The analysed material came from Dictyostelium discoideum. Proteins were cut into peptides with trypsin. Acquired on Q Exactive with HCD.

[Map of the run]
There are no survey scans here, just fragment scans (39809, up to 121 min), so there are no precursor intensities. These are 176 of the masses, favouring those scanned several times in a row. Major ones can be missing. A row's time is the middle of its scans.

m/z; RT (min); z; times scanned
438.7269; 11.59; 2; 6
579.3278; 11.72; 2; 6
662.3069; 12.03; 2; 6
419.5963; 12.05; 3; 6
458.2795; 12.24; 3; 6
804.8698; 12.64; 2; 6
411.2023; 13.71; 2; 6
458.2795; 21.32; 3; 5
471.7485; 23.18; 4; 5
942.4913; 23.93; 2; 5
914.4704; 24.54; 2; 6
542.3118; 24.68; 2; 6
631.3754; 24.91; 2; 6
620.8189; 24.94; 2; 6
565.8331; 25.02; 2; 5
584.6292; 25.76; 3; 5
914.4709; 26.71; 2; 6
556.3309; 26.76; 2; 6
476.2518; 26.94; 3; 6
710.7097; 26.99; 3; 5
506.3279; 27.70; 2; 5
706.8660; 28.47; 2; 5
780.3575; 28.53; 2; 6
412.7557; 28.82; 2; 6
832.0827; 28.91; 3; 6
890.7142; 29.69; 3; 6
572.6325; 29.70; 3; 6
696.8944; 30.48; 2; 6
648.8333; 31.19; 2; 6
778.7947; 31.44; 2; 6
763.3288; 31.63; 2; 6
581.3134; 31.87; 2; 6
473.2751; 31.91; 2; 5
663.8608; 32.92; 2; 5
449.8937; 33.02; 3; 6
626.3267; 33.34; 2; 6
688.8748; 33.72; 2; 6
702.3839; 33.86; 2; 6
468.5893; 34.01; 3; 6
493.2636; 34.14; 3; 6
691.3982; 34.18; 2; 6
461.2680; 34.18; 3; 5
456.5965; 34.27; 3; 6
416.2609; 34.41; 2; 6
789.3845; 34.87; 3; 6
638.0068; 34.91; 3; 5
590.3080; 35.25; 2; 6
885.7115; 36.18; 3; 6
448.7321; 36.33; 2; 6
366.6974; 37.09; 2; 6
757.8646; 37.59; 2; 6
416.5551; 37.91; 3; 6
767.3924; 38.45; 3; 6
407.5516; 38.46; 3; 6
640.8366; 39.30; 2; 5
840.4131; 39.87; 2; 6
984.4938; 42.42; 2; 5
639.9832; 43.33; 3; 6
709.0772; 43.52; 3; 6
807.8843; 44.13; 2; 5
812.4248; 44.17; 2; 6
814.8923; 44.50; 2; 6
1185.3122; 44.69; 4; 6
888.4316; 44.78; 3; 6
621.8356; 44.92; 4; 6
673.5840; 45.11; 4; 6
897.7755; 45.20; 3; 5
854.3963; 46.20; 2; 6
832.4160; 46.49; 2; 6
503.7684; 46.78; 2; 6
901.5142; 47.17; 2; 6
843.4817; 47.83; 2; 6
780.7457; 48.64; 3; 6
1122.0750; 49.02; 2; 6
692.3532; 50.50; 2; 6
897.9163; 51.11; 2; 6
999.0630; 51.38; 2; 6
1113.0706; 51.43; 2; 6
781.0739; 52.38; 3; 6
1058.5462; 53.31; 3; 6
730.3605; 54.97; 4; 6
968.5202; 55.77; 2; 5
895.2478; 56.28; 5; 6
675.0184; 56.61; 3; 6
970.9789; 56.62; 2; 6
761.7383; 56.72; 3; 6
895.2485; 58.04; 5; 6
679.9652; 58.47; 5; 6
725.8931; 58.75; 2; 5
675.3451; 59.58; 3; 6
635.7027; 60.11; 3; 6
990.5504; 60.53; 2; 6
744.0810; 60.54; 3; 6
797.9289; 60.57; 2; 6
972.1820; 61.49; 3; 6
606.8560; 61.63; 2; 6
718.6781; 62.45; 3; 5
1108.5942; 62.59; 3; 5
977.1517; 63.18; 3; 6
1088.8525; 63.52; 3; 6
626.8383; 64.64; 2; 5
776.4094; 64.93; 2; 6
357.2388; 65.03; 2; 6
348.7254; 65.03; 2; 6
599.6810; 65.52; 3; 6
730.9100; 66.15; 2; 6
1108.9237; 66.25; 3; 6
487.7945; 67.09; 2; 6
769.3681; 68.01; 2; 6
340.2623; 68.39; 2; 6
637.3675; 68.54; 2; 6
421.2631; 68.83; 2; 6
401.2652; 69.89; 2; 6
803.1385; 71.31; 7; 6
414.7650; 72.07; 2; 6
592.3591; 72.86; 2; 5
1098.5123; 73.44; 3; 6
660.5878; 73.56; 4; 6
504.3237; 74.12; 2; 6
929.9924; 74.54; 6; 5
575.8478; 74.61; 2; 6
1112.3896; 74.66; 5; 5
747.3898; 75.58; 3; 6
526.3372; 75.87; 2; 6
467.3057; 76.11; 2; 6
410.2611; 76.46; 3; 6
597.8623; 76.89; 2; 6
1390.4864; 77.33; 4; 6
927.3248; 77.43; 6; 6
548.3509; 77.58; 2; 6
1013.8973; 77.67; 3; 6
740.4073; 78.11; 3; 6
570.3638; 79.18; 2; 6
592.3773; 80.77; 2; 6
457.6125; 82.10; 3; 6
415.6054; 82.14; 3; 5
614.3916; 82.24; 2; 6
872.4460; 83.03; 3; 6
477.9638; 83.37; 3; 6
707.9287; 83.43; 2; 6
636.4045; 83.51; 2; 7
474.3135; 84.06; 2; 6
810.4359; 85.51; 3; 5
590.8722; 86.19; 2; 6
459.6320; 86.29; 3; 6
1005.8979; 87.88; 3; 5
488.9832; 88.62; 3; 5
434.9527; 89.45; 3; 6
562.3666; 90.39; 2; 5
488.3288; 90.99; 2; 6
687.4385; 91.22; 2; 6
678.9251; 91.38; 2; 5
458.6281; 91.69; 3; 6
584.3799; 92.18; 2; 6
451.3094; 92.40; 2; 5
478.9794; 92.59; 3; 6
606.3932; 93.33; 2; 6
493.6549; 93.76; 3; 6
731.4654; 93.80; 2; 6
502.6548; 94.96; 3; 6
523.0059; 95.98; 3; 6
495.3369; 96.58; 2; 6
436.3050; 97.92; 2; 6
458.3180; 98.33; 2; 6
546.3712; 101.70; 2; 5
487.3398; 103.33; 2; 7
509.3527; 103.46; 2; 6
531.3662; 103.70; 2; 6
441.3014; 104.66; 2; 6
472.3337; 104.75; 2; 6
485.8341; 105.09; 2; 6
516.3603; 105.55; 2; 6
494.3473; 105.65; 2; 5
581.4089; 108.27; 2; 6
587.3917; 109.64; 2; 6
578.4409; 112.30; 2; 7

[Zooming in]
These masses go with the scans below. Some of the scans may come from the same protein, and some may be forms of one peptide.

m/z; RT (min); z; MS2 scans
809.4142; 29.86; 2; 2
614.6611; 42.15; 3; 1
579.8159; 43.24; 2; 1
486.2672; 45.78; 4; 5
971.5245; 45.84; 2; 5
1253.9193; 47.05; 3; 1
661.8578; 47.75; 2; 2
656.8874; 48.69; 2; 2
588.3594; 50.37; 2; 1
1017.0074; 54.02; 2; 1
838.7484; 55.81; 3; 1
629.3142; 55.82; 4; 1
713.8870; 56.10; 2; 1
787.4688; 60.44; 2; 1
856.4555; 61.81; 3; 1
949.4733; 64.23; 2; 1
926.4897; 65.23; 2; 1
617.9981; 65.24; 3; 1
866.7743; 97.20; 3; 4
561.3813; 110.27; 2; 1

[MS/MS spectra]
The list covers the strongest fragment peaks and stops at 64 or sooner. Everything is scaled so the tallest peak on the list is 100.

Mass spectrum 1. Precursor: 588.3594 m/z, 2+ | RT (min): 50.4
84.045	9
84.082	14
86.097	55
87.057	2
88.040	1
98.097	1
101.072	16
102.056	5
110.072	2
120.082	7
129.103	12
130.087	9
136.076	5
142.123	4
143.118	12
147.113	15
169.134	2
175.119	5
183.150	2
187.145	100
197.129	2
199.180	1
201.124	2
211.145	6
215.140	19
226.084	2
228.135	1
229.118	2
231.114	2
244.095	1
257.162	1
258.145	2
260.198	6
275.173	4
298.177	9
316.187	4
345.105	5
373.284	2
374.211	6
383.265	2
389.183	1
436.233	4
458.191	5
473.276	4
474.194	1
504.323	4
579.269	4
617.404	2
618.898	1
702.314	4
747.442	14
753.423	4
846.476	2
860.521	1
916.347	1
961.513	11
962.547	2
Candidate sequences:
  TITLPLYVQK, probability 80%
From: F-box domain-containing protein (DDB_G0280379, Q54VR3), if the peptide is right
Explained peaks: 84.05 immonium Q-NH3, 84.08 immonium K-NH3, 86.10 immonium L/I, 101.07 immonium Q, 129.10 y1-H2O, 130.09 y1-NH3, 136.08 immonium Y, 147.11 y1, 183.15 LP-CO internal, 187.15 a2, 197.13 b2-H2O, 211.15 LP internal, 215.14 b2, 228.14 VQ internal, 257.16 y2-H2O, 258.15 y2-NH3, 275.17 y2, 298.18 b3-H2O, 316.19 b3, 374.21 PLY internal, 473.28 PLYV internal, 747.44 y6, 860.52 y7

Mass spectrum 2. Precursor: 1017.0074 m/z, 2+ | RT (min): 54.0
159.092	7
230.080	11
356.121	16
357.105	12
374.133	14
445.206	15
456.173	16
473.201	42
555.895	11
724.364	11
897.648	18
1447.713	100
Candidate sequences:
  DNSGVIPAFSQLNSEQAQK, probability 60%
From: phosphoenolpyruvate carboxykinase (ATP) (DDB_G0290857, Q54FH4), if the peptide is right
Explained peaks: 230.08 b2, 356.12 b4-H2O, 357.11 b4-NH3, 374.13 b4, 445.21 a5, 456.17 b5-NH3, 473.20 b5, 724.36 y13(2+), 1447.71 y13

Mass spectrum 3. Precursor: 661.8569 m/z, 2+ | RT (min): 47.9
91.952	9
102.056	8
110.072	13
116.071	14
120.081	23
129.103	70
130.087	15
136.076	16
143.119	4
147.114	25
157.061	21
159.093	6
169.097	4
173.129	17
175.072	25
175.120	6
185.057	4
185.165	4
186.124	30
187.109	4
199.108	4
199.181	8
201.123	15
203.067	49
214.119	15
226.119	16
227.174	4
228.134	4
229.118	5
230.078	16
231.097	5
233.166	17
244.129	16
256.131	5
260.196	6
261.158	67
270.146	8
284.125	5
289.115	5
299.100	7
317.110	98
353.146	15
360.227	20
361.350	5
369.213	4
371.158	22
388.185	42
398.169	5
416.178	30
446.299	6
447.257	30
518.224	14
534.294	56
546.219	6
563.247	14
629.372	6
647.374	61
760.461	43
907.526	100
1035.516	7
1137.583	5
Candidate sequences:
  SDNVFILSSVNK, probability 99%
From: Uncharacterized protein (DDB_G0286959, Q54L12)
Explained peaks: 120.08 immonium F, 129.10 y1-H2O, 130.09 y1-NH3, 147.11 y1, 169.10 SV-H2O internal, 173.13 LS-CO internal, 175.07 a2, 185.06 b2-H2O, 186.12 NV-CO internal, 187.11 SV internal, 199.18 IL-CO internal, 201.12 LS internal, 203.07 b2, 214.12 NV internal, 227.17 IL internal, 230.08 DN internal, 244.13 y2-NH3, 261.16 y2, 289.12 a3, 299.10 b3-H2O, 317.11 b3, 360.23 y3, 388.19 a4, 398.17 b4-H2O, 416.18 b4, 447.26 y4, 534.29 y5, 546.22 b5-NH3, 563.25 b5, 629.37 y6-H2O, 647.37 y6, 760.46 y7, 907.53 y8

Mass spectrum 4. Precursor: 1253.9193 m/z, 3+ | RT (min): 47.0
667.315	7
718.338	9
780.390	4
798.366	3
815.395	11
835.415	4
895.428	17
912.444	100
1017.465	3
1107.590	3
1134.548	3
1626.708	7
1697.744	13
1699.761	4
Candidate sequences: no confident match

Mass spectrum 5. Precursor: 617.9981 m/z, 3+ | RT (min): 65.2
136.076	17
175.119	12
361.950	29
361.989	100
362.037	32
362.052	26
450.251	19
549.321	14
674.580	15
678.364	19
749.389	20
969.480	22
Candidate sequences:
  IQEGIASLAGYAEVFQR, probability 90%
From: Propionyl-CoA carboxylase beta chain, mitochondrial (pccB, Q8T131)
Explained peaks: 136.08 immonium Y, 175.12 y1, 450.25 y3, 549.32 y4, 678.36 y5, 749.39 y6, 969.48 y8

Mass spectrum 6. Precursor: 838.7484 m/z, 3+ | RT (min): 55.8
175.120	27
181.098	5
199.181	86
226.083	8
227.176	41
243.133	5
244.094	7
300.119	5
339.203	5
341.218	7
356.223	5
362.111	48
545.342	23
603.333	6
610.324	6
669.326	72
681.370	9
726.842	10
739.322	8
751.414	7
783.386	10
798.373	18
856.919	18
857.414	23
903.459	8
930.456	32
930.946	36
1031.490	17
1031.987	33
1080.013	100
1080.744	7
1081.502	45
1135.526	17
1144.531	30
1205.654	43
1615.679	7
Candidate sequences:
  LIEPSDFFIDYRDNEDEIKR, probability 99%
From: F-box domain-containing protein (DDB_G0280379, Q54VR3)
Explained peaks: 175.12 y1, 199.18 a2, 226.08 NE-H2O internal, 227.18 b2, 243.13 IE internal, 244.09 NE internal, 300.12 PSD internal, 356.22 b3, 545.34 y4, 669.33 y10(2+), 726.84 y11(2+), 783.39 y12(2+), 856.92 y13(2+), 857.41 y13(2+) iso1, 903.46 y7, 930.46 y14(2+), 1031.49 y16(2+), 1031.99 y16(2+) iso1, 1080.01 y17(2+), 1135.53 y18-H2O(2+), 1144.53 y18(2+)

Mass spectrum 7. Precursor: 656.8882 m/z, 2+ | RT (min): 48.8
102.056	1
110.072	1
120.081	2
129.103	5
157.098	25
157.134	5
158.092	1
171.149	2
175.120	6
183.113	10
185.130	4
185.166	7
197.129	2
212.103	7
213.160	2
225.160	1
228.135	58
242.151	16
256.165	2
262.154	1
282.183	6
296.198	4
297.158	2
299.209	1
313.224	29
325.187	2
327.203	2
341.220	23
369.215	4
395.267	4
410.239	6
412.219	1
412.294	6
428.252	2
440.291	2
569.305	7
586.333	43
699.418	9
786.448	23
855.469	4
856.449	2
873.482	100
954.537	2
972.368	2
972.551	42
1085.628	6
Candidate sequences:
  VGALVSSIPNLSR, probability 99%
From: F-box domain-containing protein (DDB_G0280379, Q54VR3)
Explained peaks: 129.10 a2, 157.10 b2, 157.13 AL-CO internal, 158.09 y1-NH3, 175.12 y1, 185.13 AL internal, 185.17 LV-CO internal, 212.10 PN internal, 213.16 LV internal, 228.14 b3, 242.15 GAL internal, 262.15 y2, 313.22 a4, 325.19 IPN internal, 341.22 b4, 412.22 SIPN internal, 412.29 a5, 440.29 b5, 569.31 y5-NH3, 586.33 y5, 699.42 y6, 786.45 y7, 855.47 y8-H2O, 856.45 y8-NH3, 873.48 y8, 954.54 y9-H2O, 972.55 y9, 1085.63 y10

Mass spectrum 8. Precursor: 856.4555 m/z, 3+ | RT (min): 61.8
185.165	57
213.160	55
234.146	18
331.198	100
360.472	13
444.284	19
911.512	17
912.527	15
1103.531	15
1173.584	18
Candidate sequences:
  VLVDNKEIQAGNLADDWELLPSK, probability 90%
From: Calreticulin (crtA, Q23858)
Explained peaks: 185.17 a2, 213.16 b2, 234.15 y2, 331.20 y3, 444.28 y4, 1173.58 y10

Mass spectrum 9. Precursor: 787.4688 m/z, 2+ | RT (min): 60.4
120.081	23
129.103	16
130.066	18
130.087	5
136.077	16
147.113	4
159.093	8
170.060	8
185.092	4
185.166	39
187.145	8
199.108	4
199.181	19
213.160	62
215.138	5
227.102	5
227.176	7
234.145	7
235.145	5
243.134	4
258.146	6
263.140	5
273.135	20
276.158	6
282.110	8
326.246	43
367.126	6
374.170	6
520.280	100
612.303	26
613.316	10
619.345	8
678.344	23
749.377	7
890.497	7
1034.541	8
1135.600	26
Candidate sequences:
  VILITSGGTIVPFEK, probability 99%
From: Phosphopantothenatecysteine ligase (DDB_G0282611, Q54S85)
Explained peaks: 120.08 immonium F, 129.10 y1-H2O, 130.09 y1-NH3, 147.11 y1, 185.17 a2, 187.15 IT-CO internal, 199.18 IL-CO internal, 213.16 b2, 215.14 IT internal, 227.18 IL internal, 258.15 y2-H2O, 276.16 y2, 326.25 b3, 374.17 PFE internal, 520.28 y4, 619.35 y5, 890.50 y8, 1034.54 y10, 1135.60 y11

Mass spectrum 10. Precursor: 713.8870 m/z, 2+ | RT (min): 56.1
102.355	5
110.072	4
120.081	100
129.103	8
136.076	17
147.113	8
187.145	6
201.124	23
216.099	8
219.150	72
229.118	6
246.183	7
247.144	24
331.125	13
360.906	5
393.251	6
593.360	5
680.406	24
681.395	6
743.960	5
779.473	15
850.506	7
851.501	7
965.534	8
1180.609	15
Candidate sequences:
  FVTNDAVSSLFVK, probability 99%
From: phosphoenolpyruvate carboxykinase (ATP) (DDB_G0290857, Q54FH4)
Explained peaks: 120.08 immonium F, 129.10 y1-H2O, 147.11 y1, 201.12 VT internal, 216.10 TN internal, 219.15 a2, 246.18 y2, 247.14 b2, 331.13 TND internal, 393.25 y3, 593.36 y5, 680.41 y6, 779.47 y7, 850.51 y8, 851.50 y8 iso1, 965.53 y9, 1180.61 y11

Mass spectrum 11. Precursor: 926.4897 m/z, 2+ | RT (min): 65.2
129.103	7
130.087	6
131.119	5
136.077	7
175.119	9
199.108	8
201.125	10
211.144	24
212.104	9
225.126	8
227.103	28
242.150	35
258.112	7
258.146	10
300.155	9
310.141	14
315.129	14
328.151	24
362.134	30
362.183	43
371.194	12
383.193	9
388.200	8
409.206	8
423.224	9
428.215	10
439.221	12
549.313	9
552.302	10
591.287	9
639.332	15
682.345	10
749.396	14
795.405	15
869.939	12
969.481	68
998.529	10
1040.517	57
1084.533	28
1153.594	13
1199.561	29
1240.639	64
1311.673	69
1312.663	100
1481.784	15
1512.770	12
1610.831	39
The same neutral mass as scan 5, in a different charge state and at about the same time. Shared peaks include that scan's y1, y4, y6 and y8.
Candidate sequences:
  IQEGIASLAGYAEVFQR, probability 99%
From: Propionyl-CoA carboxylase beta chain, mitochondrial (pccB, Q8T131)
Explained peaks: 136.08 immonium Y, 175.12 y1, 201.13 SL internal, 225.13 b2-NH3, 242.15 b2, 300.16 EGI internal, 315.13 QEG internal, 371.19 b3, 428.22 b4, 549.31 y4, 682.35 b7-NH3, 749.40 y6, 869.94 y16(2+), 969.48 y8, 1040.52 y9, 1153.59 y10, 1240.64 y11, 1311.67 y12, 1481.78 y14, 1610.83 y15

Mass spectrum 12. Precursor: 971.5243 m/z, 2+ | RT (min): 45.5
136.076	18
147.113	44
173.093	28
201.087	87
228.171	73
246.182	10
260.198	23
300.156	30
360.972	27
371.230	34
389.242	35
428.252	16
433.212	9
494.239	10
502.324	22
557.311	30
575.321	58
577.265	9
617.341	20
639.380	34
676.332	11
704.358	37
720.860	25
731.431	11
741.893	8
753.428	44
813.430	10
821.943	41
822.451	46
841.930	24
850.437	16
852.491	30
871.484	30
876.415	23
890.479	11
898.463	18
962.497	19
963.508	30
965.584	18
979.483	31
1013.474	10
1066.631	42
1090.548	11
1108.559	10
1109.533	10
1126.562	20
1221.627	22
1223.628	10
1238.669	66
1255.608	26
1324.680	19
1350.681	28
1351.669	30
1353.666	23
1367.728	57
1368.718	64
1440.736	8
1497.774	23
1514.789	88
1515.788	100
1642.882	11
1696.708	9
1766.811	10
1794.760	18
Candidate sequences:
  AEVKFEGDTLVNHIELK, probability 75%
Explained peaks: 147.11 y1, 173.09 a2, 201.09 b2, 228.17 VK internal, 260.20 y2, 300.16 b3, 371.23 y3-H2O, 389.24 y3, 428.25 b4, 494.24 NHIE internal, 502.32 y4, 557.31 b5-H2O, 575.32 b5, 639.38 y5, 704.36 b6, 720.86 b13(2+), 753.43 y6, 813.43 y14-NH3(2+), 821.94 y14(2+), 822.45 y14(2+) iso1, 841.93 b15(2+), 852.49 y7, 871.48 y15(2+), 876.42 b8, 898.46 b16(2+), 962.50 precursor-H2O(2+), 965.58 y8, 1066.63 y9, 1090.55 b10, 1221.63 y11-NH3, 1238.67 y11, 1350.68 y12-NH3, 1367.73 y12, 1440.74 b13, 1497.77 y13-NH3, 1514.79 y13, 1515.79 y13 iso1, 1642.88 y14

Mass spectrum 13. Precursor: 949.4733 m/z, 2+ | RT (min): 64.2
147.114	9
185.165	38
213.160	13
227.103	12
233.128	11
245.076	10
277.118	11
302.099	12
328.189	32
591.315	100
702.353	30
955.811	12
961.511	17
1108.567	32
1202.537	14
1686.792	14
Candidate sequences:
  IVDEGEFFEIQPEFAK, probability 90%
From: Propionyl-CoA carboxylase beta chain, mitochondrial (pccB, Q8T131)
Explained peaks: 147.11 y1, 185.17 a2, 213.16 b2, 227.10 PE internal, 245.08 DE internal, 277.12 EF internal, 302.10 DEG internal, 328.19 b3, 591.32 y5, 702.35 y6-NH3, 961.51 y8, 1108.57 y9

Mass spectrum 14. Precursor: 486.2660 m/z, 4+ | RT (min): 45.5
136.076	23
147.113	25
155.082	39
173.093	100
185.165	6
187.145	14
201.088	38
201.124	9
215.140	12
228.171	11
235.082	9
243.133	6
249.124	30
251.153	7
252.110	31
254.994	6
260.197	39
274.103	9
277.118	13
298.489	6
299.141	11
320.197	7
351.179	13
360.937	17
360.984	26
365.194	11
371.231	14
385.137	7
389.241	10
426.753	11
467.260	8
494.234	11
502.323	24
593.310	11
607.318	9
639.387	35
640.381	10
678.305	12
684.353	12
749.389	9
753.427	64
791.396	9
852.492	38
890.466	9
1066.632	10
Candidate sequences:
  AEVKFEGDTLVNHIELK, probability 75%
Explained peaks: 147.11 y1, 173.09 a2, 187.15 TL-CO internal, 201.09 b2, 215.14 TL internal, 228.17 VK internal, 243.13 IE internal, 249.12 FE-CO internal, 251.15 HI internal, 252.11 NH internal, 260.20 y2, 274.10 GDT internal, 277.12 FE internal, 320.20 y5(2+), 351.18 VNH internal, 365.19 NHI internal, 371.23 y3-H2O, 389.24 y3, 426.75 y7(2+), 494.23 NHIE internal, 502.32 y4, 639.39 y5, 684.35 y12(2+), 749.39 y13-NH3(2+), 753.43 y6, 852.49 y7, 1066.63 y9

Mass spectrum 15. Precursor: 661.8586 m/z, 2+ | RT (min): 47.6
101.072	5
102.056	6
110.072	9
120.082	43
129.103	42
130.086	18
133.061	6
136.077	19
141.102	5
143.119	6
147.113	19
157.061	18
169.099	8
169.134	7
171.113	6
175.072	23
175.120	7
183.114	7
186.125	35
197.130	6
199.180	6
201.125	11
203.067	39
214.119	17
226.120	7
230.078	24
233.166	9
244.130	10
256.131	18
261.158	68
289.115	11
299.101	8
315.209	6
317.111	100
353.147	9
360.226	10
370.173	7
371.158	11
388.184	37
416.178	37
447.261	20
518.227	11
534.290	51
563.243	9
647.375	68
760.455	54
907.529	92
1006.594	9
The same precursor as scan 3 and at about the same time. Shared peaks include that scan's y1, y2, y3, y4, y5, y6, y7 and y8.
Candidate sequences:
  SDNVFILSSVNK, probability 99%
From: Uncharacterized protein (DDB_G0286959, Q54L12)
Explained peaks: 120.08 immonium F, 129.10 y1-H2O, 130.09 y1-NH3, 147.11 y1, 175.07 a2, 183.11 LS-H2O internal, 186.13 NV-CO internal, 201.13 LS internal, 203.07 b2, 214.12 NV internal, 230.08 DN internal, 244.13 y2-NH3, 261.16 y2, 289.12 a3, 299.10 b3-H2O, 317.11 b3, 360.23 y3, 388.18 a4, 416.18 b4, 447.26 y4, 534.29 y5, 563.24 b5, 647.38 y6, 760.46 y7, 907.53 y8, 1006.59 y9

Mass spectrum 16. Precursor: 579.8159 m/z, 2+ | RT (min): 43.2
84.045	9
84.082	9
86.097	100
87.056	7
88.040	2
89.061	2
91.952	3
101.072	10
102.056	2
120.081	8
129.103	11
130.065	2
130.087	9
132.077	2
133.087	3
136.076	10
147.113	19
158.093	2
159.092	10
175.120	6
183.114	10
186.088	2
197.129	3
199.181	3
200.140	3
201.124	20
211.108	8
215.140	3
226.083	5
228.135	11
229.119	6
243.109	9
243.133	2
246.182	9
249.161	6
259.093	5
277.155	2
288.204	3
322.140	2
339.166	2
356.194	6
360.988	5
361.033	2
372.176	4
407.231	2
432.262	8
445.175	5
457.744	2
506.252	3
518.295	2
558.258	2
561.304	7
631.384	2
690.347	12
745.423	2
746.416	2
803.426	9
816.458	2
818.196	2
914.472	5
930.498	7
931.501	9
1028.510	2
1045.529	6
Candidate sequences:
  INQLEEWVK, probability 99%
From: Uncharacterized protein (DDB_G0286959, Q54L12)
Explained peaks: 84.05 immonium E-H2O, 84.08 immonium K-NH3, 86.10 immonium L/I, 87.06 immonium N, 101.07 immonium Q, 102.06 immonium E, 129.10 y1-H2O, 130.09 y1-NH3, 147.11 y1, 159.09 immonium W, 200.14 a2, 211.11 b2-NH3, 215.14 LE-CO internal, 228.14 b2, 243.11 NQ internal, 243.13 LE internal, 246.18 y2, 259.09 EE internal, 339.17 b3-NH3, 356.19 b3, 372.18 LEE internal, 432.26 y3, 445.18 EEW internal, 558.26 LEEW internal, 561.30 y4, 690.35 y5, 803.43 y6, 914.47 y7-NH3, 1028.51 y8-NH3, 1045.53 y8

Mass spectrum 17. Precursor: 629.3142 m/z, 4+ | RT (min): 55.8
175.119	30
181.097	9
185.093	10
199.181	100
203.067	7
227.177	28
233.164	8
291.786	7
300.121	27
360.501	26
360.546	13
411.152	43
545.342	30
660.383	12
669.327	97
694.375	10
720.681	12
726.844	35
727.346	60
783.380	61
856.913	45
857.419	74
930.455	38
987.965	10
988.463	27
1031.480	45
Same neutral mass as scan 6, at another charge and at about the same time. The peaks in common include that scan's y1, y4, y10(2+), y11(2+), y12(2+), y13(2+), y14(2+) and y16(2+).
Candidate sequences:
  LIEPSDFFIDYRDNEDEIKR, probability 99%
From: F-box domain-containing protein (DDB_G0280379, Q54VR3)
Explained peaks: 175.12 y1, 185.09 PS internal, 199.18 a2, 203.07 SD internal, 227.18 b2, 300.12 PSD internal, 545.34 y4, 669.33 y10(2+), 726.84 y11(2+), 727.35 y11(2+) iso1, 783.38 y12(2+), 856.91 y13(2+), 857.42 y13(2+) iso1, 930.46 y14(2+), 987.97 y15(2+), 1031.48 y16(2+)

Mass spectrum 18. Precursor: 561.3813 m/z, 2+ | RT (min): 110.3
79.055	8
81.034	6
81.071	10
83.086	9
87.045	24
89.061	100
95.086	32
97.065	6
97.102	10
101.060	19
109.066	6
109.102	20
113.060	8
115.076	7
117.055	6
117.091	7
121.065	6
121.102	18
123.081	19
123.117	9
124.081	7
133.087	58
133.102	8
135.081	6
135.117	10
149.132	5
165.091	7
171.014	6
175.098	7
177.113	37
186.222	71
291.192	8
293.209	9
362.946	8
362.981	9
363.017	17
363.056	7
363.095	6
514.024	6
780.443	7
Candidate sequences: unknown

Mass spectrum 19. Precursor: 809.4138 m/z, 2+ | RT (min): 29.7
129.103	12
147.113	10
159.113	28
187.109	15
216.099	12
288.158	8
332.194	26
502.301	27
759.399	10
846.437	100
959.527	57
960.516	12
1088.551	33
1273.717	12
Candidate sequences:
  SVTNQEISQEGLGGAK, probability 99%
From: Propionyl-CoA carboxylase beta chain, mitochondrial (pccB, Q8T131)
Explained peaks: 129.10 y1-H2O, 147.11 y1, 159.11 a2, 187.11 b2, 216.10 TN internal, 288.16 b3, 332.19 y4, 502.30 y6, 759.40 y8, 846.44 y9, 959.53 y10, 1088.55 y11

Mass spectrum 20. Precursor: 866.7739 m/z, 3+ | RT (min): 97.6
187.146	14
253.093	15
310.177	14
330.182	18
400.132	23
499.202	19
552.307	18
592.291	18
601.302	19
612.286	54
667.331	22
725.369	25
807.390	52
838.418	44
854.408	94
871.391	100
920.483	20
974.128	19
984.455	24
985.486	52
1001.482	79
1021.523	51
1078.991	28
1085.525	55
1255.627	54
Candidate sequences: no peptide assigned

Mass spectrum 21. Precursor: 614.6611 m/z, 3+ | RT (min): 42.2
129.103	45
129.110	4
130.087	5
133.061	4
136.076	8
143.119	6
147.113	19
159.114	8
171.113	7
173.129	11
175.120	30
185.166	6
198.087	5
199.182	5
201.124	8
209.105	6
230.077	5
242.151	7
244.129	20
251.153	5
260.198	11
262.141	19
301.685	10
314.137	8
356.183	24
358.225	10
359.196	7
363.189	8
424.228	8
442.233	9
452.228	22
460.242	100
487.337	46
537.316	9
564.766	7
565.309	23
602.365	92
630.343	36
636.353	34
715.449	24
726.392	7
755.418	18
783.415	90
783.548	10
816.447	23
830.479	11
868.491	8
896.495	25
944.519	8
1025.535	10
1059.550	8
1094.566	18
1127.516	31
Candidate sequences:
  SGVAHLAFDNDIDALKR, probability 99%
From: Propionyl-CoA carboxylase beta chain, mitochondrial (pccB, Q8T131)
Explained peaks: 143.12 VA-CO internal, 171.11 VA internal, 175.12 y1, 209.11 AH internal, 230.08 DN internal, 244.13 b3, 251.15 HL internal, 301.69 y5(2+), 358.23 y6(2+), 452.23 b5, 487.34 y4, 537.32 a6, 565.31 b6, 602.37 y5, 636.35 b7, 715.45 y6, 755.42 a8, 783.42 b8, 830.48 y7, 944.52 y8, 1059.55 y9, 1127.52 b11

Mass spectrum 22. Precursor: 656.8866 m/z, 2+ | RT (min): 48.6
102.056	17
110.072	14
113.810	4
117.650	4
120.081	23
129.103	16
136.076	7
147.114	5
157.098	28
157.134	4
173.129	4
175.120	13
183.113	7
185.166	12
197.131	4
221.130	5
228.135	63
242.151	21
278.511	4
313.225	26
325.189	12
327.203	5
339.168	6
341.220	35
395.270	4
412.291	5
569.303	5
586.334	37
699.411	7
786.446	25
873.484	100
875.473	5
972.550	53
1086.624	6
The same precursor as scan 7 and at about the same time. Recurring here: scan 7's b3, b4, y1, y5, y6, y7, y8 and y9.
Candidate sequences:
  VGALVSSIPNLSR, probability 99%
From: F-box domain-containing protein (DDB_G0280379, Q54VR3)
Explained peaks: 129.10 a2, 157.10 b2, 175.12 y1, 228.14 b3, 242.15 GAL internal, 313.23 a4, 325.19 IPN internal, 341.22 b4, 569.30 y5-NH3, 586.33 y5, 699.41 y6, 786.45 y7, 873.48 y8, 972.55 y9

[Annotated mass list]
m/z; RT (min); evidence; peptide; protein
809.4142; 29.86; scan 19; SVTNQEISQEGLGGAK; pccB
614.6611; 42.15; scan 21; SGVAHLAFDNDIDALKR; pccB
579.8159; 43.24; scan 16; INQLEEWVK; Uncharacterized protein (Q54L12)
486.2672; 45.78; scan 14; AEVKFEGDTLVNHIELK (uncertain); -
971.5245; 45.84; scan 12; AEVKFEGDTLVNHIELK (uncertain); -
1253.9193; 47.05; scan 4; unlabelled; -
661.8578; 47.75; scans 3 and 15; SDNVFILSSVNK; Uncharacterized protein (Q54L12)
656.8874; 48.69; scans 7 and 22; VGALVSSIPNLSR; F-box domain-containing protein (Q54VR3)
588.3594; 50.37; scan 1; TITLPLYVQK (uncertain); F-box domain-containing protein (Q54VR3), if the peptide is right
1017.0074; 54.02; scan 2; DNSGVIPAFSQLNSEQAQK (uncertain); phosphoenolpyruvate carboxykinase (ATP) (Q54FH4), if the peptide is right
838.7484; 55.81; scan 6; LIEPSDFFIDYRDNEDEIKR; F-box domain-containing protein (Q54VR3)
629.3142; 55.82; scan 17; LIEPSDFFIDYRDNEDEIKR; F-box domain-containing protein (Q54VR3)
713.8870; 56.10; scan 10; FVTNDAVSSLFVK; phosphoenolpyruvate carboxykinase (ATP) (Q54FH4)
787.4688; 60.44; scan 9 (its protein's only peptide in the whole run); VILITSGGTIVPFEK; Phosphopantothenatecysteine ligase (Q54S85) (rests on one peptide)
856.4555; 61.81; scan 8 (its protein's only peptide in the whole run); VLVDNKEIQAGNLADDWELLPSK; crtA (rests on one peptide)
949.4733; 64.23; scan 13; IVDEGEFFEIQPEFAK; pccB
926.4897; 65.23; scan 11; IQEGIASLAGYAEVFQR; pccB
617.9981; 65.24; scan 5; IQEGIASLAGYAEVFQR; pccB
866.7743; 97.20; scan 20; unlabelled; -
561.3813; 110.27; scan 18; unlabelled; -

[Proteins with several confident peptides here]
- Scans 3, 15 and 16: 2 peptides of Uncharacterized protein (DDB_G0286959, Q54L12). These scans cover residues 15-26 and 87-95 of its 569 residues.
- Scans 5, 11, 13, 19 and 21: 4 peptides of Propionyl-CoA carboxylase beta chain, mitochondrial (pccB, Q8T131). These scans cover residues 181-197, 248-263, 269-285 and 337-352 of its 553 residues.
- Scans 6, 7, 17 and 22: 2 peptides of F-box domain-containing protein (DDB_G0280379, Q54VR3). These scans cover residues 31-50 and 457-469 of its 552 residues. Scan 1 may belong here too.